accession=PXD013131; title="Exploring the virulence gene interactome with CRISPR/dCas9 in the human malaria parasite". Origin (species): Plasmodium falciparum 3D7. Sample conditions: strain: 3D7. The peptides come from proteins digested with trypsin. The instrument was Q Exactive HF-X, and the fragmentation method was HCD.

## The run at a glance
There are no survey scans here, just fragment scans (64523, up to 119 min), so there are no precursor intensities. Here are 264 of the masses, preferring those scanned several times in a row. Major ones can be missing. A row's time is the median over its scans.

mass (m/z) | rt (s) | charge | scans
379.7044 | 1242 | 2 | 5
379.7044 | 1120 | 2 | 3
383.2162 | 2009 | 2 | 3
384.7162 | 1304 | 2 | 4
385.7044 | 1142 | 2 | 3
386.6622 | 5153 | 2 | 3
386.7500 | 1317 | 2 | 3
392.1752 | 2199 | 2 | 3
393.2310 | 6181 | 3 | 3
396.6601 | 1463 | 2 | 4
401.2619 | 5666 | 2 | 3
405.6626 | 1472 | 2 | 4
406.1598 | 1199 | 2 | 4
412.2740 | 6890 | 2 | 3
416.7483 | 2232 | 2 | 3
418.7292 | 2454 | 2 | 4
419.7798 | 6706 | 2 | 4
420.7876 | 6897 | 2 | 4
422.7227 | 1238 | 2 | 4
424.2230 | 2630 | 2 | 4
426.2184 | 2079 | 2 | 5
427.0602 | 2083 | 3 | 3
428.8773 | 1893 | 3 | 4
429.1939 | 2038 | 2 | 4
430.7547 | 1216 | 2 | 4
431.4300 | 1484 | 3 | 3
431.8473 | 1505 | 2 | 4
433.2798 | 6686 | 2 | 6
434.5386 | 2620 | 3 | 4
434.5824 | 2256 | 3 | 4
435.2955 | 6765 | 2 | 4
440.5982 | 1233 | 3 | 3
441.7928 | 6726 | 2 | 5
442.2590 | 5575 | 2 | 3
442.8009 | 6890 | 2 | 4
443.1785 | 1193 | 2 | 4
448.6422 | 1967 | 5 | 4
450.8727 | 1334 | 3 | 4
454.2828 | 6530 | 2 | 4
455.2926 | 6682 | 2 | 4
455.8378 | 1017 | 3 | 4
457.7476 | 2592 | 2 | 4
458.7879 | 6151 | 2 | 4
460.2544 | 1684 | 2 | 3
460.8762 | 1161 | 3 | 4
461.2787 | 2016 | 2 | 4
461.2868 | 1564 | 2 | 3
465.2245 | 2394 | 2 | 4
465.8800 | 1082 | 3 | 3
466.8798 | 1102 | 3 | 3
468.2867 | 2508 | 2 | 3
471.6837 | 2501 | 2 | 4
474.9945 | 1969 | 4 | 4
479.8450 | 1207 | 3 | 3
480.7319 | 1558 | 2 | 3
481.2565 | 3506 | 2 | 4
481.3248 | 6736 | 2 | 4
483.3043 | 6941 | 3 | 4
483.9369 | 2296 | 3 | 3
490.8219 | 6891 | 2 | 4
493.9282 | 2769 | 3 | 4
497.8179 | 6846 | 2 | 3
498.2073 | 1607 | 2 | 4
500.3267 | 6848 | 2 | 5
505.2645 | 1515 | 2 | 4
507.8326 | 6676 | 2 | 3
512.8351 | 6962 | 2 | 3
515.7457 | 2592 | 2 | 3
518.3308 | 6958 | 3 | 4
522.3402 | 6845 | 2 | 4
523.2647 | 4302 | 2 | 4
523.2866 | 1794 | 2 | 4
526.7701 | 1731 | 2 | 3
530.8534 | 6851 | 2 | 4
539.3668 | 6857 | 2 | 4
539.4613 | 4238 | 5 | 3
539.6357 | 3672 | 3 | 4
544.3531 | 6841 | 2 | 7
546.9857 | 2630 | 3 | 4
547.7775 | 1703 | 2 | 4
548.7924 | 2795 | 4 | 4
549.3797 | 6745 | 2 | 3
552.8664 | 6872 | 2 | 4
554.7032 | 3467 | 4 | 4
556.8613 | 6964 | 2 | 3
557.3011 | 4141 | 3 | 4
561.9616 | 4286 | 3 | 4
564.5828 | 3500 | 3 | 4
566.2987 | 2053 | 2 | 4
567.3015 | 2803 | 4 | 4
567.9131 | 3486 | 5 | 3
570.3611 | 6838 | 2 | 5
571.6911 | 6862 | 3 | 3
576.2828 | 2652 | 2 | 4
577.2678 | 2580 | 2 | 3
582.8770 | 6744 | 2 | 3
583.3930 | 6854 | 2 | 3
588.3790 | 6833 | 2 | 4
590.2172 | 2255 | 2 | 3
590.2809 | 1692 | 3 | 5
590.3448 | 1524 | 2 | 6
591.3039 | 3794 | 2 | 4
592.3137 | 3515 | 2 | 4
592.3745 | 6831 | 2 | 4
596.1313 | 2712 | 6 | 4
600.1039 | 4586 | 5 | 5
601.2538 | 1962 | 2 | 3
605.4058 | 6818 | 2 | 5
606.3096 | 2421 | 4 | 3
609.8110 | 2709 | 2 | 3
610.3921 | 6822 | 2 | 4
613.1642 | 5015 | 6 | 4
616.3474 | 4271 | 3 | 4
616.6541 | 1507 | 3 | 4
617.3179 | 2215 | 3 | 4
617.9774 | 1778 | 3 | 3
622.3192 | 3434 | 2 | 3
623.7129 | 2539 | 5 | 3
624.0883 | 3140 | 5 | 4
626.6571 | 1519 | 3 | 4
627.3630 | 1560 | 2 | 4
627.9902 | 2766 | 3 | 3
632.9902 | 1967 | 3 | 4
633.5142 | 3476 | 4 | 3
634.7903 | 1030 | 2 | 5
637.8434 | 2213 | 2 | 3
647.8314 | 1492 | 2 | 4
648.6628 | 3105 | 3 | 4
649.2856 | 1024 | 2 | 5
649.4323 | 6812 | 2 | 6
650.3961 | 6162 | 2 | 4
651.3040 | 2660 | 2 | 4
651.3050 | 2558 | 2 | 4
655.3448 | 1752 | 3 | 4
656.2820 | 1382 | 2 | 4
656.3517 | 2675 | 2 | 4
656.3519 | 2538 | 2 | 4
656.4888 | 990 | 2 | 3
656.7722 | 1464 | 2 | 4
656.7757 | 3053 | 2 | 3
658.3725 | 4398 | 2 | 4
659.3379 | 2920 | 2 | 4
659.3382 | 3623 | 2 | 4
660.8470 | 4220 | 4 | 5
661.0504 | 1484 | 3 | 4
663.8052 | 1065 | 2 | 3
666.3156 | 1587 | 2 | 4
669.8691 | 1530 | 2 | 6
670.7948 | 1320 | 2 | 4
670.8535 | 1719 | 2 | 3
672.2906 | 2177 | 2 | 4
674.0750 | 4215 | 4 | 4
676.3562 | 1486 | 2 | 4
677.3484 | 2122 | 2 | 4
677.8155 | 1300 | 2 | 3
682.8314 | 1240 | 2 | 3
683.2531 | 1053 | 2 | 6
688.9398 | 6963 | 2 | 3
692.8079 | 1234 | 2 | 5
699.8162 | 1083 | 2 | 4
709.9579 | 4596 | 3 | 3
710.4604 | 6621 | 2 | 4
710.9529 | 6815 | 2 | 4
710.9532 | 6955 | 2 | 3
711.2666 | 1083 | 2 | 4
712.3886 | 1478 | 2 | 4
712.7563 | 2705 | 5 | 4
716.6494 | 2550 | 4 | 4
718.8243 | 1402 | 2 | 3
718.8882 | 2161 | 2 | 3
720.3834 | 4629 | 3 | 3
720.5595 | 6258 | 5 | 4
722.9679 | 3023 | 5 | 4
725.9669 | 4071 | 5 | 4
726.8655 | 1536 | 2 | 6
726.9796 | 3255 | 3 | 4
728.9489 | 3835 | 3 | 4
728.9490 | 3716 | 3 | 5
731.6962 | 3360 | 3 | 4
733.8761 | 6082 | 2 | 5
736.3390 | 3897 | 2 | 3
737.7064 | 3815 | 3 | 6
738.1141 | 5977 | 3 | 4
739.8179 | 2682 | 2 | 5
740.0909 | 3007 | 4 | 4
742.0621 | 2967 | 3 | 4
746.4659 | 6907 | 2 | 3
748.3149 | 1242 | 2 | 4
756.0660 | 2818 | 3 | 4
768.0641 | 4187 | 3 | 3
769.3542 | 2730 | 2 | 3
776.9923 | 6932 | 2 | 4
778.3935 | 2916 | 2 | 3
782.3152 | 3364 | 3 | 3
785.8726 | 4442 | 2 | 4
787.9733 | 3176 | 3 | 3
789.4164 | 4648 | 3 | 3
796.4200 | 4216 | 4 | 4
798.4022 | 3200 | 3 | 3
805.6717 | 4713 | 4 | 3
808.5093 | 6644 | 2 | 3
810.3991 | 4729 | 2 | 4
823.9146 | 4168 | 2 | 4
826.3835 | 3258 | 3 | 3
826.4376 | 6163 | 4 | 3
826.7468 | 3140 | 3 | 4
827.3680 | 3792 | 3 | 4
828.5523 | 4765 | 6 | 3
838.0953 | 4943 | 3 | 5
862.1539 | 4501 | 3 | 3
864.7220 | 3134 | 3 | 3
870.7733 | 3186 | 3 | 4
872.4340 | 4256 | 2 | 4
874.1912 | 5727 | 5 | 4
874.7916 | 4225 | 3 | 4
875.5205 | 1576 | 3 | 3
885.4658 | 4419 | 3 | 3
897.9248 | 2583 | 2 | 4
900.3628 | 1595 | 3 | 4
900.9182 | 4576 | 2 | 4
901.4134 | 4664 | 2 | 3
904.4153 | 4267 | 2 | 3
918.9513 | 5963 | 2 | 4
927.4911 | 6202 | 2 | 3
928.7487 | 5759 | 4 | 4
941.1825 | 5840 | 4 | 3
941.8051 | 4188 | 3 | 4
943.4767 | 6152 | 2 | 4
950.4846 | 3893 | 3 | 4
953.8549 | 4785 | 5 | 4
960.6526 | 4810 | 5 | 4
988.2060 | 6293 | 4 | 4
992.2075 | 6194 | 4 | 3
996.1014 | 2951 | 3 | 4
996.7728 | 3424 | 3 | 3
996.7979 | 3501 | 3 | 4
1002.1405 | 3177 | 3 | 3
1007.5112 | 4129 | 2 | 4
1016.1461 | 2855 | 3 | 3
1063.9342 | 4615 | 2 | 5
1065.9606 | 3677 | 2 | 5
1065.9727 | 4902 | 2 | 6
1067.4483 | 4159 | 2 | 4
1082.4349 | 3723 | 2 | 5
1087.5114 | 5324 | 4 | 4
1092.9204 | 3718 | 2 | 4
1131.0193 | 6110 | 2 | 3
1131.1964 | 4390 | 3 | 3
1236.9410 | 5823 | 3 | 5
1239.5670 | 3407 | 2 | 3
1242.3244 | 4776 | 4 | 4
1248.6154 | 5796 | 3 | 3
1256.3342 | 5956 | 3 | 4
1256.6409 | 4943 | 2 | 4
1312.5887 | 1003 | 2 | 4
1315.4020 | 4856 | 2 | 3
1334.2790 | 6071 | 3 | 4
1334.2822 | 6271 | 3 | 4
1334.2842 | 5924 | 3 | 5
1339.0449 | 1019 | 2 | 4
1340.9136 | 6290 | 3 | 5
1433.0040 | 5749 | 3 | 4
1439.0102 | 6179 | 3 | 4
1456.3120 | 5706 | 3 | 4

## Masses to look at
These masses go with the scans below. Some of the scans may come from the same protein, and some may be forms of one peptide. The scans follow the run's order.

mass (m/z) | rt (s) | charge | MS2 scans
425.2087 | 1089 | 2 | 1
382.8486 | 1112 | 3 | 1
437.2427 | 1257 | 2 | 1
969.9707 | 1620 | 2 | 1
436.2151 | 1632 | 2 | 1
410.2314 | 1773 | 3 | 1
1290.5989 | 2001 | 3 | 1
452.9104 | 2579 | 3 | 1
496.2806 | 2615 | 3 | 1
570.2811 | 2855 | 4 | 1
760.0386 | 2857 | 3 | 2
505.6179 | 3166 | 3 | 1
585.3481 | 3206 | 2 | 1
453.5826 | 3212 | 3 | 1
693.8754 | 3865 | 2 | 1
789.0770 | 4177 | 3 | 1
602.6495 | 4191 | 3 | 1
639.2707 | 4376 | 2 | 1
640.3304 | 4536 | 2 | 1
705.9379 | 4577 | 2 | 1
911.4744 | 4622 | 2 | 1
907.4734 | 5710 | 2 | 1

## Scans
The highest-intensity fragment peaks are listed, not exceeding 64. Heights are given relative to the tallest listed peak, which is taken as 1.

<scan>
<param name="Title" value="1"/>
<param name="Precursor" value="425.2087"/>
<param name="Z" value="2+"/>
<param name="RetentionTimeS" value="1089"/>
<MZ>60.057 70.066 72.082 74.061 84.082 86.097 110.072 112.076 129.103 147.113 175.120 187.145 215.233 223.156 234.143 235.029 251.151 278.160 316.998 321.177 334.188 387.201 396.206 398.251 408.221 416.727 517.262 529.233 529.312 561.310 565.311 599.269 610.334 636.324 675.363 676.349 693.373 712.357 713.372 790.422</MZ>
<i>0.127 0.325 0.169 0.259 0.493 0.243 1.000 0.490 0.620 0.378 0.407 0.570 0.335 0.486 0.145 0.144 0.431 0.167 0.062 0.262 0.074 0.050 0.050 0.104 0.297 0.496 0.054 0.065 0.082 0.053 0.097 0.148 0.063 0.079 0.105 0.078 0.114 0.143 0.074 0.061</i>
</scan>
Rank 1: HLYDSSK (confidence 0.99)
From: Plasmepsin II (PMII, Q8I6V3)
Annotated peaks:
84.082	K-NH3 immonium
86.097	L/I immonium
110.072	H immonium
129.103	y1-H2O
147.113	y1
223.156	a2
234.143	y2
251.151	b2
321.177	y3
396.206	b3-H2O
529.233	b4
599.269	y5
712.357	y6

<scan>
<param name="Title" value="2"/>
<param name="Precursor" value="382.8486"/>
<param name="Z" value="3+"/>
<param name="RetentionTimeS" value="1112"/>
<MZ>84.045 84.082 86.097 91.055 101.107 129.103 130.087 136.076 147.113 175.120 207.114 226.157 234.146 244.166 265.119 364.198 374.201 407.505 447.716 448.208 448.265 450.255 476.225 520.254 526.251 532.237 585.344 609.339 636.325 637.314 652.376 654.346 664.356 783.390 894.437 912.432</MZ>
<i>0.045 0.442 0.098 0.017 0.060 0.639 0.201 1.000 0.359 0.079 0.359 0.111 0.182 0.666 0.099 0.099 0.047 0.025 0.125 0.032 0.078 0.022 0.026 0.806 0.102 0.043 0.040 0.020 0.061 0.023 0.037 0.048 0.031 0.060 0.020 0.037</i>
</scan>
Rank 1: AYEEKYESK (confidence 0.99)
From: Knob-associated histidine-rich protein (PF3D7_0202000, Q9TY99)
Annotated peaks:
84.045	E-H2O immonium
84.082	K-NH3 immonium
101.107	K immonium
129.103	y1-H2O
130.087	y1-NH3
136.076	Y immonium
147.113	y1
207.114	a2
234.146	y2
447.716	y7-H2O++
448.208	y7-NH3++
526.251	y4
637.314	y5-NH3
654.346	y5
783.390	y6
912.432	y7

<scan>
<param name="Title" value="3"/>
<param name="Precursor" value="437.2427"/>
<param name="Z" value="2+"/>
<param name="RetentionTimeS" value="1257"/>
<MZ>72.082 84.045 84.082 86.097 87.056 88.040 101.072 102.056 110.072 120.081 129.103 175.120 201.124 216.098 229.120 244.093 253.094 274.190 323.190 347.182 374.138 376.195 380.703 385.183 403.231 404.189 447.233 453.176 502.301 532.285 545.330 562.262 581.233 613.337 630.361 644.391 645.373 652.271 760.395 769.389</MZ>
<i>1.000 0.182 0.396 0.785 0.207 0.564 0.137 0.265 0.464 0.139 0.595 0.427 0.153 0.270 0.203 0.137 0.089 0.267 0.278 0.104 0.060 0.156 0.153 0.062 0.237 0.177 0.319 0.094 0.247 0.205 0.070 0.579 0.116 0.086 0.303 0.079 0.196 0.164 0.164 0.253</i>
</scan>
Rank 1: IDLKNDR (confidence 0.98)
From: Ras-related protein Rab-1B (PF3D7_0512600, A0A5K1K8H7)
Annotated peaks:
84.082	K-NH3 immonium
86.097	L/I immonium
87.056	N immonium
88.040	D immonium
175.120	y1
201.124	a2
229.120	b2
323.190	y5++
380.703	y6++
404.189	y3
532.285	y4
645.373	y5
760.395	y6

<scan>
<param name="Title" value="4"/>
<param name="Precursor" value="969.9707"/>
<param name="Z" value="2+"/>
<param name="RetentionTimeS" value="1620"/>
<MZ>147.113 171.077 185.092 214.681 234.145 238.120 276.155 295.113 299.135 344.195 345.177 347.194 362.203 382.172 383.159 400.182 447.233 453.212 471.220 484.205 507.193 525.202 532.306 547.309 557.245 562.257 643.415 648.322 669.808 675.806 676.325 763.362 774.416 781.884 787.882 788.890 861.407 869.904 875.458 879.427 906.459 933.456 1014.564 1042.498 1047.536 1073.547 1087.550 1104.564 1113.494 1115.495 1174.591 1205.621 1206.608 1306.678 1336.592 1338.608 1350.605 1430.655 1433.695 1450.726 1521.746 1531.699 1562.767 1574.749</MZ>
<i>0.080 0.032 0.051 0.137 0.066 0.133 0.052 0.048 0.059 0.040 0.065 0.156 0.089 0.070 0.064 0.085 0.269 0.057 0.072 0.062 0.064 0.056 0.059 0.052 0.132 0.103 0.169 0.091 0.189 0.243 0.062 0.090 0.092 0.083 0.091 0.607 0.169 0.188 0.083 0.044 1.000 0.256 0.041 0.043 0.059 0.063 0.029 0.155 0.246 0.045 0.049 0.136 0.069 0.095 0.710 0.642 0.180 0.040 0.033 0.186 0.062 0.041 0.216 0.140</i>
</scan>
Rank 1: GASTTAGSTTGATTGANAVQSK (confidence 0.99)
From: Knob-associated histidine-rich protein (PF3D7_0202000, Q9TY99)
Annotated peaks:
147.113	y1
234.145	y2
299.135	b4-H2O
344.195	y3-H2O
345.177	y3-NH3
362.203	y3
400.182	b5-H2O
471.220	b6-H2O
532.306	y5
774.416	y8
875.458	y9
1047.536	y11
1087.550	y12-NH3
1104.564	y12
1205.621	y13
1306.678	y14
1433.695	y16-NH3
1450.726	y16
1521.746	y17

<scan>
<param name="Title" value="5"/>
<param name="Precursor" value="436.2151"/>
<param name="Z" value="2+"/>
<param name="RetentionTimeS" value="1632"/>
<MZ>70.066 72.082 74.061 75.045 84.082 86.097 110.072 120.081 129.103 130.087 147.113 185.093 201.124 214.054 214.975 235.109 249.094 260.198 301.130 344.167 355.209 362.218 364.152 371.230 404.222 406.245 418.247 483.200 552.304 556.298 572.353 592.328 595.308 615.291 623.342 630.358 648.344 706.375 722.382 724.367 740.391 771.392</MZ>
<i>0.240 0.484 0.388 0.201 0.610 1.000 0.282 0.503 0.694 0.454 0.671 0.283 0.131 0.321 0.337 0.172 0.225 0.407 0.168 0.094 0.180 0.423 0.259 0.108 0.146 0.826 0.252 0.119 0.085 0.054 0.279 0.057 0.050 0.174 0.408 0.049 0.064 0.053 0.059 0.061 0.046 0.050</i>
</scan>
Rank 1: TM(+15.99)AYEIK (confidence 0.99)
From: Ras-related protein Rab-1B (PF3D7_0512600, A0A5K1K8H7)
Annotated peaks:
74.061	a1
84.082	K-NH3 immonium
86.097	L/I immonium
129.103	y1-H2O
130.087	y1-NH3
147.113	y1
185.093	b2-CH4SO
249.094	b2
260.198	y2
364.152	internal AYE
371.230	y3-H2O
552.304	y4
623.342	y5
706.375	y6-CH4SO

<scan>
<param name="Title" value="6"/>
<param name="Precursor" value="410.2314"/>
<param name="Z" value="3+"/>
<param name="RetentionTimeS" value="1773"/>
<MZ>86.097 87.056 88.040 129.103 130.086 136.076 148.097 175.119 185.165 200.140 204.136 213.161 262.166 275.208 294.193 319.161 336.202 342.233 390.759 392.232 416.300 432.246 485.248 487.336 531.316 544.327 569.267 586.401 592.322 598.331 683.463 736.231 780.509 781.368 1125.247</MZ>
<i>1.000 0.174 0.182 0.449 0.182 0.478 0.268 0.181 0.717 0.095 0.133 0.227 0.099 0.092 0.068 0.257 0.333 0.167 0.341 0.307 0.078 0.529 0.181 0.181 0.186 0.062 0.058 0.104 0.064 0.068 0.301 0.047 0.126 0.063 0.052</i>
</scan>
Rank 1: NGNYPPVAIKR (confidence 0.99)
From: cAMP-dependent protein kinase catalytic subunit (PF3D7_0934800, Q7K6A0)
Annotated peaks:
86.097	L/I immonium
87.056	a1
136.076	Y immonium
175.119	y1
200.140	y3-NH3++
342.233	y6++
390.759	y7++
416.300	y3
487.336	y4
586.401	y5
683.463	y6
780.509	y7

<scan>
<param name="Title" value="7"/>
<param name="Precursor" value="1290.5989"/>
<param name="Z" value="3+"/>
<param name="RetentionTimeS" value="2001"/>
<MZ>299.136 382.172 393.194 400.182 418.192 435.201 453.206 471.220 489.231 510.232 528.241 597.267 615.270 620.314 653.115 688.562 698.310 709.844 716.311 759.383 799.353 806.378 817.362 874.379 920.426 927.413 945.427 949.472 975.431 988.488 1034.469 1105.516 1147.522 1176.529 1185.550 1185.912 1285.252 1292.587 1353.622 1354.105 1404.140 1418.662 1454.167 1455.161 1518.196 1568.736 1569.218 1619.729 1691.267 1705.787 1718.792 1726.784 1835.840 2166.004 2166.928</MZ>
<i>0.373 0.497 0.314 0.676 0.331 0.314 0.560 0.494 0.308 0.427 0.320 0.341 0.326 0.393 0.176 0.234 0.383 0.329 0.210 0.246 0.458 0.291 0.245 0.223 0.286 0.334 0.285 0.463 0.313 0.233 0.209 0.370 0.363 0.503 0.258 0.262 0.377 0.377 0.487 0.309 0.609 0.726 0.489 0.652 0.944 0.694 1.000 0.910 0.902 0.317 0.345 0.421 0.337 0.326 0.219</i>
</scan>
Rank 1: GASTTAGSTTGATTGANAVQSKDETADKNAANNGEQVMSR (confidence 0.90)
From: Knob-associated histidine-rich protein (PF3D7_0202000, Q9TY99)
Annotated peaks:
299.136	b4-H2O
393.194	y3
400.182	b5-H2O
418.192	b5
471.220	b6-H2O
489.231	b6
528.241	b7-H2O
615.270	b8-H2O
620.314	y5
709.844	y13++
716.311	b9-H2O
806.378	y7
817.362	b10-H2O
874.379	b11-H2O
920.426	y8
945.427	b12-H2O
975.431	y18++
1034.469	y9
1105.516	y10
1147.522	b14-H2O
1176.529	y11
1418.662	y13
1454.167	y28++
1518.196	y30++
1568.736	y31++
1691.267	y34++
1705.787	b20
1726.784	y35++

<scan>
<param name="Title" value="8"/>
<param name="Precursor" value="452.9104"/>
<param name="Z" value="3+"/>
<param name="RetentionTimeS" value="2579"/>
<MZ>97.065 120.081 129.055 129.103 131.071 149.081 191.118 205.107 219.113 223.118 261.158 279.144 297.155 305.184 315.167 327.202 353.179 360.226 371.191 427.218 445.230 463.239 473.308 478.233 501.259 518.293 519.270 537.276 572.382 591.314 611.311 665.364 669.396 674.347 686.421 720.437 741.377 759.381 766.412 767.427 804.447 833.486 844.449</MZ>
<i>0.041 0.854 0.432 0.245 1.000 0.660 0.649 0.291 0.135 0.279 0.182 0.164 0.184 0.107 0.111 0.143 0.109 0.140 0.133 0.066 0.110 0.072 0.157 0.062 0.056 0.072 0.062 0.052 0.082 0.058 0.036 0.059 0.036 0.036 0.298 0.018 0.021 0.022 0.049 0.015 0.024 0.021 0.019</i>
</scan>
Rank 1: KEGYITFNVTGK (confidence 0.99)
From: Rhoptry protein, putative (PF3D7_0721400, Q8IBN7)
Annotated peaks:
120.081	F immonium
129.103	y1-H2O
149.081	b3-H2O++
297.155	b3-H2O
305.184	y3
315.167	b3
478.233	b4
518.293	y5
591.314	b5
665.364	y6
674.347	b6-H2O
766.412	y7

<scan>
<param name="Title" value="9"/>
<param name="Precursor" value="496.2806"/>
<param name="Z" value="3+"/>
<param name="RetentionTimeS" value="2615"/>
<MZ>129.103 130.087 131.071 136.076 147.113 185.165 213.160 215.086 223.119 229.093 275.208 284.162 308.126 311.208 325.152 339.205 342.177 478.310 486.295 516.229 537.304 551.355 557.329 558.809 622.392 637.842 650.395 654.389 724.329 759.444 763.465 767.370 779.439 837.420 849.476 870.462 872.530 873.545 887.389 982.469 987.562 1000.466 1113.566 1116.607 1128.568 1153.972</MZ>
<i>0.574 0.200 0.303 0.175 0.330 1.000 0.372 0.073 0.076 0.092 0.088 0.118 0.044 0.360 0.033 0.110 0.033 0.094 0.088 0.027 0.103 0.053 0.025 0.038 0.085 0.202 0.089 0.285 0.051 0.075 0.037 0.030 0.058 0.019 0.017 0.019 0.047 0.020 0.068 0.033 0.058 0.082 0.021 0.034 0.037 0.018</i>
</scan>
Rank 1: VLGTEDLHAYLKK (confidence 0.99)
From: non-specific serine/threonine protein kinase (PF3D7_1108400, Q8IIR9)
Annotated peaks:
129.103	y1-H2O
130.087	y1-NH3
136.076	Y immonium
147.113	y1
185.165	a2
213.160	b2
275.208	y2
551.355	y4
558.809	y9++
622.392	y5
637.842	y11++
759.444	y6
872.530	y7
987.562	y8
1116.607	y9

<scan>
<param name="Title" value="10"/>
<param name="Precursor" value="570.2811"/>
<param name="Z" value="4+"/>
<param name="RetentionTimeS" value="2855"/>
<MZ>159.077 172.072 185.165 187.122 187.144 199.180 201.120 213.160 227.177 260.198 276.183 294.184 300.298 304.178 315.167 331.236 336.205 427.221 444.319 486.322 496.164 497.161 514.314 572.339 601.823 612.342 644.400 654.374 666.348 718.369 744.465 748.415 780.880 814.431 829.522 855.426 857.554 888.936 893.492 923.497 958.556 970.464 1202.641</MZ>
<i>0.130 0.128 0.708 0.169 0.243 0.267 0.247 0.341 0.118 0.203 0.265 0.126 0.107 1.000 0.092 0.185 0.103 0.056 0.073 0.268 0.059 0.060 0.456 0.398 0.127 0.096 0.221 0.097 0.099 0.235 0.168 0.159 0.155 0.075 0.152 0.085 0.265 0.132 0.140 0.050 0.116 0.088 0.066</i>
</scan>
Rank 1: RFPLGM(+15.99)NDEDEEGKEALAIK (confidence 0.99)
From: Knob-associated histidine-rich protein (PF3D7_0202000, Q9TY99)
Annotated peaks:
201.120	b3++
260.198	y2
276.183	a2
304.178	b2
315.167	internal EGK
331.236	y3
444.319	y4
486.322	a4
514.314	b4
601.823	y11++
644.400	y6
654.374	b6-CH4SO
666.348	y12++
718.369	b6
780.880	y14++
829.522	y8
958.556	y9
1202.641	y11

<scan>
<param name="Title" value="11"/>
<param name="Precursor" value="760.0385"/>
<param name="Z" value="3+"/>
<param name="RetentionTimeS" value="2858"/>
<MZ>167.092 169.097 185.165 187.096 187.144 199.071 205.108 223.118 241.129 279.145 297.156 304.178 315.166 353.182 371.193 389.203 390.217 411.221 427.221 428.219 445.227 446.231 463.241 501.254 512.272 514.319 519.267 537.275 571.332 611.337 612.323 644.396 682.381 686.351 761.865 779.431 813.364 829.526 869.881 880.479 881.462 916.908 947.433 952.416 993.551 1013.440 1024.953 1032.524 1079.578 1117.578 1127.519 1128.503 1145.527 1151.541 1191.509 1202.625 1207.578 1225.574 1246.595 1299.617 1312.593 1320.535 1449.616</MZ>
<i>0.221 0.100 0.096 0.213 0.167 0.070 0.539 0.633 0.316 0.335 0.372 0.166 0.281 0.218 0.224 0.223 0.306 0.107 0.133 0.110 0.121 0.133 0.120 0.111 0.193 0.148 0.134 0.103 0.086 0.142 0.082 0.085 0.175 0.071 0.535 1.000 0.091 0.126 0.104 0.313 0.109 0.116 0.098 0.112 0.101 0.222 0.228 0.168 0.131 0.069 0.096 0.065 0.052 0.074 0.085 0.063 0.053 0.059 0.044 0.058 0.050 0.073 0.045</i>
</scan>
The same neutral mass as scan 10, in a different charge state and at about the same time. The peaks in common include that scan's b2, b4, y6, y8 and y11.
Rank 1: RFPLGM(+15.99)NDEDEEGKEALAIK (confidence 0.90)
From: Knob-associated histidine-rich protein (PF3D7_0202000, Q9TY99)
Annotated peaks:
304.178	b2
514.319	b4
571.332	b5
644.396	y6
829.526	y8
947.433	b8
1191.509	b10
1202.625	y11
1320.535	b11
1449.616	b12

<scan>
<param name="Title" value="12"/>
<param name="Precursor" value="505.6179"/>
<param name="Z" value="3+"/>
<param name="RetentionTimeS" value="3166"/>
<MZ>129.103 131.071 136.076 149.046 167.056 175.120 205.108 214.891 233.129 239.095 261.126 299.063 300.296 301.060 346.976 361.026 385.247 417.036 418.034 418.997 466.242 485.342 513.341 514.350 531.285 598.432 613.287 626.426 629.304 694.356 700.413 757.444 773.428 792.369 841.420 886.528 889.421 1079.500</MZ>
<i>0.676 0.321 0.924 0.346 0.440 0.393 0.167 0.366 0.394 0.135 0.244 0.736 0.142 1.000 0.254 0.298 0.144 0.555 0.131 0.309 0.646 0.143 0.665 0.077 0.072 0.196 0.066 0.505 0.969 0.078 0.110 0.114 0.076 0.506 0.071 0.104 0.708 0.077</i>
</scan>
Rank 1: KITAVIPYYGYAR (confidence 0.99)
From: ribose-phosphate diphosphokinase (PF3D7_1325100, Q8IE67)
Annotated peaks:
136.076	Y immonium
175.120	y1
233.129	internal PY-CO
261.126	internal PY
385.247	internal ITAV
466.242	y4
485.342	a5
513.341	b5
598.432	a6
626.426	b6
629.304	y5
792.369	y6
889.421	y7

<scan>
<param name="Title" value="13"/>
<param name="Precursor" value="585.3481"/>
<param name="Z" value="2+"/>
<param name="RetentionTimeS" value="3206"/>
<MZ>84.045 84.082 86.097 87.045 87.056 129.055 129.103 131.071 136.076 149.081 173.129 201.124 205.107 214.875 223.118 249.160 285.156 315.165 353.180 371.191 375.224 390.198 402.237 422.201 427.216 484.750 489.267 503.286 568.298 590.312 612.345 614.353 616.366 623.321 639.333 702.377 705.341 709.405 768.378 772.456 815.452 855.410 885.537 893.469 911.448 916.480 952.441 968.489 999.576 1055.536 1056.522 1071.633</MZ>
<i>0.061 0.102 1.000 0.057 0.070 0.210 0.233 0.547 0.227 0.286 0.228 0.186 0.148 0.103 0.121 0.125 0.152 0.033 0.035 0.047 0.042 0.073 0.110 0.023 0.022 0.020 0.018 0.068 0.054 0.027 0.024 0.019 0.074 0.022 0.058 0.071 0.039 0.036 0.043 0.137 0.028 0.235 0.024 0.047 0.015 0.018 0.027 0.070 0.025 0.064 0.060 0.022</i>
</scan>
Rank 1: VANLGVIINEK (confidence 0.99)
From: Clathrin adaptor domain-containing protein, putative (PF3D7_1246300, Q8I4W9)
Annotated peaks:
84.045	E-H2O immonium
84.082	K-NH3 immonium
86.097	L/I immonium
87.056	N immonium
129.103	y1-H2O
285.156	b3
390.198	y3
503.286	y4
616.366	y5
772.456	y7
885.537	y8
999.576	y9

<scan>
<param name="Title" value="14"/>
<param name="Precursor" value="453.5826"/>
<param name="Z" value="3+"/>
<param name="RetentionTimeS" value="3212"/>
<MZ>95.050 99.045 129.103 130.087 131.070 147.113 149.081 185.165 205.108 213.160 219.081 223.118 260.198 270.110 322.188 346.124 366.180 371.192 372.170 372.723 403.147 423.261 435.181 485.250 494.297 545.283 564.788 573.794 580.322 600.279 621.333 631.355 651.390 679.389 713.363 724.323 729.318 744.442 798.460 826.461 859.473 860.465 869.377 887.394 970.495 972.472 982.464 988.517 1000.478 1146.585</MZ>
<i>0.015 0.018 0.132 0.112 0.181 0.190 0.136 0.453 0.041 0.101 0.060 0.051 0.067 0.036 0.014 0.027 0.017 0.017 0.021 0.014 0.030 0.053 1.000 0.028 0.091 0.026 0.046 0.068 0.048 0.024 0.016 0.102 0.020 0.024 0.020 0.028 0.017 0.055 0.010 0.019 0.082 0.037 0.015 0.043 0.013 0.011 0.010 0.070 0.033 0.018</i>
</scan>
Relative to scan 9, this peptide measures about 128.09 Da lighter. The peaks in common include that scan's b2 and y1. Shifted by that mass: scan 9's y4 to 423.261 (y3 here), y5 to 494.297 (y4 here), y6 to 631.355 (y5 here), y7 to 744.442 (y6 here), y8 to 859.473 (y7 here).
Rank 1: VLGTEDLHAYLK (confidence 0.99)
From: non-specific serine/threonine protein kinase (PF3D7_1108400, Q8IIR9)
Annotated peaks:
129.103	y1-H2O
130.087	y1-NH3
147.113	y1
185.165	a2
213.160	b2
260.198	y2
322.188	internal LHA
346.124	internal TED
366.180	internal DLH
372.170	internal HAY
372.723	y6++
403.147	internal GTED
423.261	y3
485.250	internal LHAY
494.297	y4
545.283	y9++
564.788	y10-H2O++
573.794	y10++
621.333	y11-H2O++
631.355	y5
744.442	y6
859.473	y7
970.495	y8-H2O
988.517	y8
1146.585	y10

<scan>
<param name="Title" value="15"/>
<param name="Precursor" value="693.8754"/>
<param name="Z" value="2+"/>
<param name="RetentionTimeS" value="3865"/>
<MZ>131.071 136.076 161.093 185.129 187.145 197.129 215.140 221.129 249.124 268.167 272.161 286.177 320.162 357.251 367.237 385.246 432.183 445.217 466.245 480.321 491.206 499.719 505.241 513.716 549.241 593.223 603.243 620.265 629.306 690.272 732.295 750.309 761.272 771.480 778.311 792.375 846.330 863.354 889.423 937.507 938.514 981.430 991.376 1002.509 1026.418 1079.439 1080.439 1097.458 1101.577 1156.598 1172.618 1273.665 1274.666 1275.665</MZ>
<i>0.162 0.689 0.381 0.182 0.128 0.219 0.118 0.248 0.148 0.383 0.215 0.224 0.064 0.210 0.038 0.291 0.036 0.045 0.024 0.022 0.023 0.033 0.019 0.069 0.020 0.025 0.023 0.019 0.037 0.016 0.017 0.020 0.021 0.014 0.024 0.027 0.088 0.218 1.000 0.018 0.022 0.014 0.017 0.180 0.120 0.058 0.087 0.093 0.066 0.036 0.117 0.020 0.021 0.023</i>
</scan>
Against scan 12, this peptide measures about 128.10 Da lighter. Recurring here: scan 12's y4, y5, y6 and y7. Shifted by that mass: that scan's b5 to 385.246 (b4 here).
Rank 1: ITAVIPYYGYAR (confidence 0.99)
From: ribose-phosphate diphosphokinase (PF3D7_1325100, Q8IE67)
Annotated peaks:
136.076	Y immonium
187.145	a2
197.129	b2-H2O
215.140	b2
268.167	b3-H2O
272.161	internal TAV
286.177	b3
357.251	a4
367.237	b4-H2O
385.246	b4
445.217	y7++
466.245	y4
480.321	b5-H2O
629.306	y5
792.375	y6
889.423	y7
1002.509	y8
1101.577	y9
1172.618	y10
1273.665	y11
1274.666	y11 isotope
1275.665	y11 2nd isotope

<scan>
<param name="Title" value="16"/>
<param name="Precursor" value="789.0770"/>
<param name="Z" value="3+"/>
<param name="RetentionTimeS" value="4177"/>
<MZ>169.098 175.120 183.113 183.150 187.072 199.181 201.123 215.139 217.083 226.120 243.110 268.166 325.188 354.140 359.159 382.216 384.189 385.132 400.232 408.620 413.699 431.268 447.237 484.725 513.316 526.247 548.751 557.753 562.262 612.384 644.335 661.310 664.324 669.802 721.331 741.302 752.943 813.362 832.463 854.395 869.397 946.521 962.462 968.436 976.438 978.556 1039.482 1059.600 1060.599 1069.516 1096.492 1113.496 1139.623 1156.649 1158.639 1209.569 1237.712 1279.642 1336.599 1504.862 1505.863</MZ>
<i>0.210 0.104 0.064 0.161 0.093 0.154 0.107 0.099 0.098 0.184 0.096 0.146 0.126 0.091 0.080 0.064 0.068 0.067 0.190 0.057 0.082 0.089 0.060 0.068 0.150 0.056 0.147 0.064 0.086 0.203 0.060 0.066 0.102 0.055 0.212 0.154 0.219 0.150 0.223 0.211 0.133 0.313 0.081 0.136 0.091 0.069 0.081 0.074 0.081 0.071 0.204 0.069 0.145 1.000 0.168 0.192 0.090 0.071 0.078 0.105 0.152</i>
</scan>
Rank 1: NNNHNFINQLPLNGYVLPQR (confidence 0.99)
From: RNA-binding protein Nova-1, putative (PF3D7_1415300, Q8ILU3)
Annotated peaks:
175.120	y1
226.120	internal PQ
243.110	internal NQ
325.188	internal PLN
400.232	y3
484.725	b8++
513.316	y4
548.751	b9++
612.384	y5
741.302	b6
832.463	y7
854.395	b7
946.521	y8
968.436	b8
1059.600	y9
1060.599	y9 isotope
1096.492	b9
1139.623	y10-NH3
1156.649	y10
1209.569	b10

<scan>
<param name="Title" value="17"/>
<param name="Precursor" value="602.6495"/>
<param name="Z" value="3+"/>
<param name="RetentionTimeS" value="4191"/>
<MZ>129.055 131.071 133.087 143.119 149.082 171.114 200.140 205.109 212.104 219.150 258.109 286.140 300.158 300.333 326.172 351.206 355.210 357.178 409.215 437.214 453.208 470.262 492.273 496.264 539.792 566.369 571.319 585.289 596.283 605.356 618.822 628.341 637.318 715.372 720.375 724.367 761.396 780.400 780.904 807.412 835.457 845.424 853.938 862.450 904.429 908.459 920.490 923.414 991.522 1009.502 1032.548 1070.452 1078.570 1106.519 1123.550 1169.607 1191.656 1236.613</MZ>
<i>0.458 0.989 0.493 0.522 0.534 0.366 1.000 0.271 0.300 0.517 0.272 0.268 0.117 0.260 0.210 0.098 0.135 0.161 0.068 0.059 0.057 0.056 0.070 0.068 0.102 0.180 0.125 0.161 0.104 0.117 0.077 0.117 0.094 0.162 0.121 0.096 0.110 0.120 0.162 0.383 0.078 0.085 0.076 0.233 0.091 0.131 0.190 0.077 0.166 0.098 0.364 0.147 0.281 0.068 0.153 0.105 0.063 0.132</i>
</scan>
Rank 1: VFAFATHGLFSGPAIDR (confidence 0.99)
From: ribose-phosphate diphosphokinase (PF3D7_1325100, Q8IE67)
Annotated peaks:
219.150	a2
571.319	y5
628.341	y6
715.372	y7
780.400	y15++
780.904	y15++ isotope
807.412	b16-H2O++
853.938	y16++
1032.548	y10
1169.607	y11

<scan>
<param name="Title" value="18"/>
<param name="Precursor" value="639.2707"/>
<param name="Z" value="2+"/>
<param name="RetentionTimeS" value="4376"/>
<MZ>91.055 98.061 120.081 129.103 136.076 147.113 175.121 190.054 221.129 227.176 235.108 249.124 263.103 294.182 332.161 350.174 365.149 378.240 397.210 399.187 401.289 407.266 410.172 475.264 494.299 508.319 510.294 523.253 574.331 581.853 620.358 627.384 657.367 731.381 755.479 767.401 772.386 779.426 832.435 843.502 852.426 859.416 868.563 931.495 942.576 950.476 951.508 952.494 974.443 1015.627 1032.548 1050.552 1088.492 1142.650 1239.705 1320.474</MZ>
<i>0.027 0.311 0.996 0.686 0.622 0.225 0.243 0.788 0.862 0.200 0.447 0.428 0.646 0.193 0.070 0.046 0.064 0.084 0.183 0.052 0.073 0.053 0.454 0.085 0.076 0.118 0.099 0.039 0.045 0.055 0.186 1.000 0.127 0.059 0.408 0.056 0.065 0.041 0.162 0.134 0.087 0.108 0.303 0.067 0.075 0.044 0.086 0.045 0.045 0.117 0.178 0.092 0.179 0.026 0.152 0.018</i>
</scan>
Rank 1: (+42.01)-M(+15.99)NDSYDSLFK (confidence 0.98)
From: Ras-related protein Rab-1B (PF3D7_0512600, A0A5K1K8H7)
Annotated peaks:
120.081	F immonium
129.103	y1-H2O
136.076	Y immonium
147.113	y1
190.054	b1
294.182	y2
407.266	y3
494.299	y4
772.386	y6
859.416	y7
974.443	y8
1088.492	y9

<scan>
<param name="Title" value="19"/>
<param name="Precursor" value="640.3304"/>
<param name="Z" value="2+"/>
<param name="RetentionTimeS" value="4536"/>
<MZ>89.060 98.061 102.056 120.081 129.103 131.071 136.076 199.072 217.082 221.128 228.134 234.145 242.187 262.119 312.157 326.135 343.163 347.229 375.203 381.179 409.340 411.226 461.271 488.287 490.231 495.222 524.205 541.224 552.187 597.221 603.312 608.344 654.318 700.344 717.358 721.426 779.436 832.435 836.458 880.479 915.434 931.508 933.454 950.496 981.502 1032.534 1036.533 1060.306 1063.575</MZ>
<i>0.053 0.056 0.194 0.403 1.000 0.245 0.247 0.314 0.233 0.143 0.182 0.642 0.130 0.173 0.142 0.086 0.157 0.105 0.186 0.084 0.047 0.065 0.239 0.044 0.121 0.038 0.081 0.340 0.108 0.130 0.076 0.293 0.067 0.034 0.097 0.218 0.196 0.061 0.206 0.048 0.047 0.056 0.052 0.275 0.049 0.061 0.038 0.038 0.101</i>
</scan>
Rank 1: ESLNDLFNIKS (confidence 0.99)
From: ribose-phosphate diphosphokinase (PF3D7_1325100, Q8IE67)
Annotated peaks:
102.056	a1
120.081	F immonium
199.072	b2-H2O
217.082	b2
228.134	internal LN
234.145	y2
242.187	internal IK
262.119	internal FN
312.157	b3-H2O
343.163	internal LND
347.229	y3
375.203	internal LFN
461.271	y4
488.287	internal LFNI
490.231	internal NDLF
541.224	b5-H2O
608.344	y5
654.318	b6-H2O
721.426	y6
836.458	y7
950.496	y8
1063.575	y9

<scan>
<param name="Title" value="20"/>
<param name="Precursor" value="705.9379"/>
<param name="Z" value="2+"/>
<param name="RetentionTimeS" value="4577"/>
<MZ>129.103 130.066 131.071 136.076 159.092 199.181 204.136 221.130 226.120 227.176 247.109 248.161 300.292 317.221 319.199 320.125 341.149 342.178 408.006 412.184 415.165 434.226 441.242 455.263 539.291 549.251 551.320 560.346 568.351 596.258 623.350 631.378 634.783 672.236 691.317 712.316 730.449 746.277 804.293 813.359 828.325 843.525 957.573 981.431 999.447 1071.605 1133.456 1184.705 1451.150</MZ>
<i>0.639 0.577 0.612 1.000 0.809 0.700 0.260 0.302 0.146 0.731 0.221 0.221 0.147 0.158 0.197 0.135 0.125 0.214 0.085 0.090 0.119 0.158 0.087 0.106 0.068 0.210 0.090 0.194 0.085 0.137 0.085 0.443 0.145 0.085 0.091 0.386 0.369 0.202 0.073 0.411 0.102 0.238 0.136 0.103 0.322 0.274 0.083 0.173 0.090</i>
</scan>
Rank 1: LLINNLVAGSVIGK (confidence 0.99)
From: RNA-binding protein Nova-1, putative (PF3D7_1415300, Q8ILU3)
Annotated peaks:
129.103	y1-H2O
199.181	a2
204.136	y2
227.176	b2
317.221	y3
342.178	internal INN
455.263	internal LINN
551.320	b5-NH3
560.346	y6
568.351	b5
631.378	y7
730.449	y8
843.525	y9
957.573	y10
1071.605	y11
1184.705	y12

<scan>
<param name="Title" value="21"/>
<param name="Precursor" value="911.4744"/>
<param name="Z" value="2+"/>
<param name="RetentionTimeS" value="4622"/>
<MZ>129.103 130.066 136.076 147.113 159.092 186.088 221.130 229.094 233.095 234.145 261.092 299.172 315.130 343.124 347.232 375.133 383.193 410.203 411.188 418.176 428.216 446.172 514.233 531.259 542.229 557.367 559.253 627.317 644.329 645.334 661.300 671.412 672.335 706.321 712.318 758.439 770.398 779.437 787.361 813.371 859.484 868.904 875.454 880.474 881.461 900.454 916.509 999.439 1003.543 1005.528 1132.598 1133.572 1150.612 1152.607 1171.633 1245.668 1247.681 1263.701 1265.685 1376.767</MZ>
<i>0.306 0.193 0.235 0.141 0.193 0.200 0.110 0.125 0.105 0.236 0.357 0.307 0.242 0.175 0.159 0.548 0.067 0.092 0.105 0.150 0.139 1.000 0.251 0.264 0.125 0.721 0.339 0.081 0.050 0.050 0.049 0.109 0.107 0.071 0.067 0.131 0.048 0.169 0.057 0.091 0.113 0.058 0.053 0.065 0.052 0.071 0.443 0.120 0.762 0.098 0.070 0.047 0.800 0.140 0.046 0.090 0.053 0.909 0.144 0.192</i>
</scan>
Rank 1: MENAILFSGTSNPLLSK (confidence 0.99)
From: ribose-phosphate diphosphokinase (PF3D7_1325100, Q8IE67)
Annotated peaks:
129.103	y1-H2O
147.113	y1
186.088	internal NA
233.095	a2
234.145	y2
261.092	b2
299.172	internal NAI
315.130	internal ENA
347.232	y3
375.133	b3
418.176	a4
428.216	internal ENAI
446.172	b4
531.259	a5
542.229	b5-NH3
557.367	y5
559.253	b5
671.412	y6
672.335	b6
758.439	y7
859.484	y8
916.509	y9
1003.543	y10
1132.598	y11-H2O
1133.572	y11-NH3
1150.612	y11
1245.668	y12-H2O
1263.701	y12
1376.767	y13

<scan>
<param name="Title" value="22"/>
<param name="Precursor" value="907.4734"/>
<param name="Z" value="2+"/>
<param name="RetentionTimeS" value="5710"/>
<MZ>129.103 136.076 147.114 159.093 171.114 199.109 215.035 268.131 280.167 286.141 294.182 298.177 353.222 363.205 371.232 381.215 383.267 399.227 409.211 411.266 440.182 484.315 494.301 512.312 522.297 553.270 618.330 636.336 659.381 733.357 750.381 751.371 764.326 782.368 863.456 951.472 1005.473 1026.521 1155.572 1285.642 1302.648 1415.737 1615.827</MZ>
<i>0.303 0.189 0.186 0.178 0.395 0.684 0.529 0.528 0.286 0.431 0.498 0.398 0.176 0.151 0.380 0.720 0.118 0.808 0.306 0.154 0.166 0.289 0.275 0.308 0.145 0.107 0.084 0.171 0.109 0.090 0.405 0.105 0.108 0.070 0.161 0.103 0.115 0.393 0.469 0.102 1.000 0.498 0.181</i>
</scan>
Rank 1: TPSLIFEYINNIDFK (confidence 0.99)
From: non-specific serine/threonine protein kinase (PF3D7_1108400, Q8IIR9)
Annotated peaks:
129.103	y1-H2O
136.076	Y immonium
147.114	y1
171.114	a2
199.109	b2
268.131	b3-H2O
280.167	internal PSL-H2O
286.141	b3
294.182	y2
298.177	internal PSL
371.232	a4
381.215	b4-H2O
399.227	b4
409.211	y3
440.182	internal FEY
484.315	a5
494.301	b5-H2O
512.312	b5
522.297	y4
553.270	internal IFEY
618.330	y5-H2O
636.336	y5
659.381	b6
733.357	y6-NH3
750.381	y6
863.456	y7
951.472	b8
1026.521	y8
1155.572	y9
1302.648	y10
1415.737	y11
1615.827	y13

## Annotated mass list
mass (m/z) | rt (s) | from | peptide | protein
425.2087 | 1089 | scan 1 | HLYDSSK | PMII
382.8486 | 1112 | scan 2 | AYEEKYESK | Knob-associated histidine-rich protein (Q9TY99)
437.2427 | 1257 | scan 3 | IDLKNDR | Ras-related protein Rab-1B (A0A5K1K8H7)
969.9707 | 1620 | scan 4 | GASTTAGSTTGATTGANAVQSK | Knob-associated histidine-rich protein (Q9TY99)
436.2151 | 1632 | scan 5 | TM(+15.99)AYEIK | Ras-related protein Rab-1B (A0A5K1K8H7)
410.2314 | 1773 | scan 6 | NGNYPPVAIKR | cAMP-dependent protein kinase catalytic subunit (Q7K6A0)
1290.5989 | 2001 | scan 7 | GASTTAGSTTGATTGANAVQSKDETADKNAANNGEQVMSR | Knob-associated histidine-rich protein (Q9TY99)
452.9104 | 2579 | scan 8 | KEGYITFNVTGK | Rhoptry protein, putative (Q8IBN7)
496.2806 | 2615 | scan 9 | VLGTEDLHAYLKK | non-specific serine/threonine protein kinase (Q8IIR9)
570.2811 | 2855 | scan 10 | RFPLGM(+15.99)NDEDEEGKEALAIK | Knob-associated histidine-rich protein (Q9TY99)
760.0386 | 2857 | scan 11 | RFPLGM(+15.99)NDEDEEGKEALAIK | Knob-associated histidine-rich protein (Q9TY99)
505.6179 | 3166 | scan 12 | KITAVIPYYGYAR | ribose-phosphate diphosphokinase (Q8IE67)
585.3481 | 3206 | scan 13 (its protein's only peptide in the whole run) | VANLGVIINEK | Clathrin adaptor domain-containing protein, putative (Q8I4W9) (rests on one peptide)
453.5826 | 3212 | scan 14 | VLGTEDLHAYLK | non-specific serine/threonine protein kinase (Q8IIR9)
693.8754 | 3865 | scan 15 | ITAVIPYYGYAR | ribose-phosphate diphosphokinase (Q8IE67)
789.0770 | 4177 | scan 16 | NNNHNFINQLPLNGYVLPQR | RNA-binding protein Nova-1, putative (Q8ILU3)
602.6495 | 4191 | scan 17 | VFAFATHGLFSGPAIDR | ribose-phosphate diphosphokinase (Q8IE67)
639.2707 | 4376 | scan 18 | (+42.01)-M(+15.99)NDSYDSLFK | Ras-related protein Rab-1B (A0A5K1K8H7)
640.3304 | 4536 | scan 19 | ESLNDLFNIKS | ribose-phosphate diphosphokinase (Q8IE67)
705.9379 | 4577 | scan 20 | LLINNLVAGSVIGK | RNA-binding protein Nova-1, putative (Q8ILU3)
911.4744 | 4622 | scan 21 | MENAILFSGTSNPLLSK | ribose-phosphate diphosphokinase (Q8IE67)
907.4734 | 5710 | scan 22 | TPSLIFEYINNIDFK | non-specific serine/threonine protein kinase (Q8IIR9)

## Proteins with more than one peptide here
- Scans 2, 4, 7, 10 and 11: 4 peptides of Knob-associated histidine-rich protein (PF3D7_0202000, Q9TY99). These scans cover residues 153-161, 212-231 and 596-635 of its 654 residues.
- Scans 3, 5 and 18: 3 peptides of Ras-related protein Rab-1B (PF3D7_0512600, A0A5K1K8H7). These scans cover residues 1-10, 123-129 and 164-170 of its 200 residues.
- Scans 9, 14 and 22: 3 peptides of non-specific serine/threonine protein kinase (PF3D7_1108400, Q8IIR9). These scans cover residues 112-126 and 252-264 of its 335 residues.
- Scans 12, 15, 17, 19 and 21: 5 peptides of ribose-phosphate diphosphokinase (PF3D7_1325100, Q8IE67). These scans cover residues 115-131, 198-210, 364-380 and 427-437 of its 437 residues.
- Scans 16 and 20: 2 peptides of RNA-binding protein Nova-1, putative (PF3D7_1415300, Q8ILU3). These scans cover residues 23-36 and 202-221 of its 337 residues.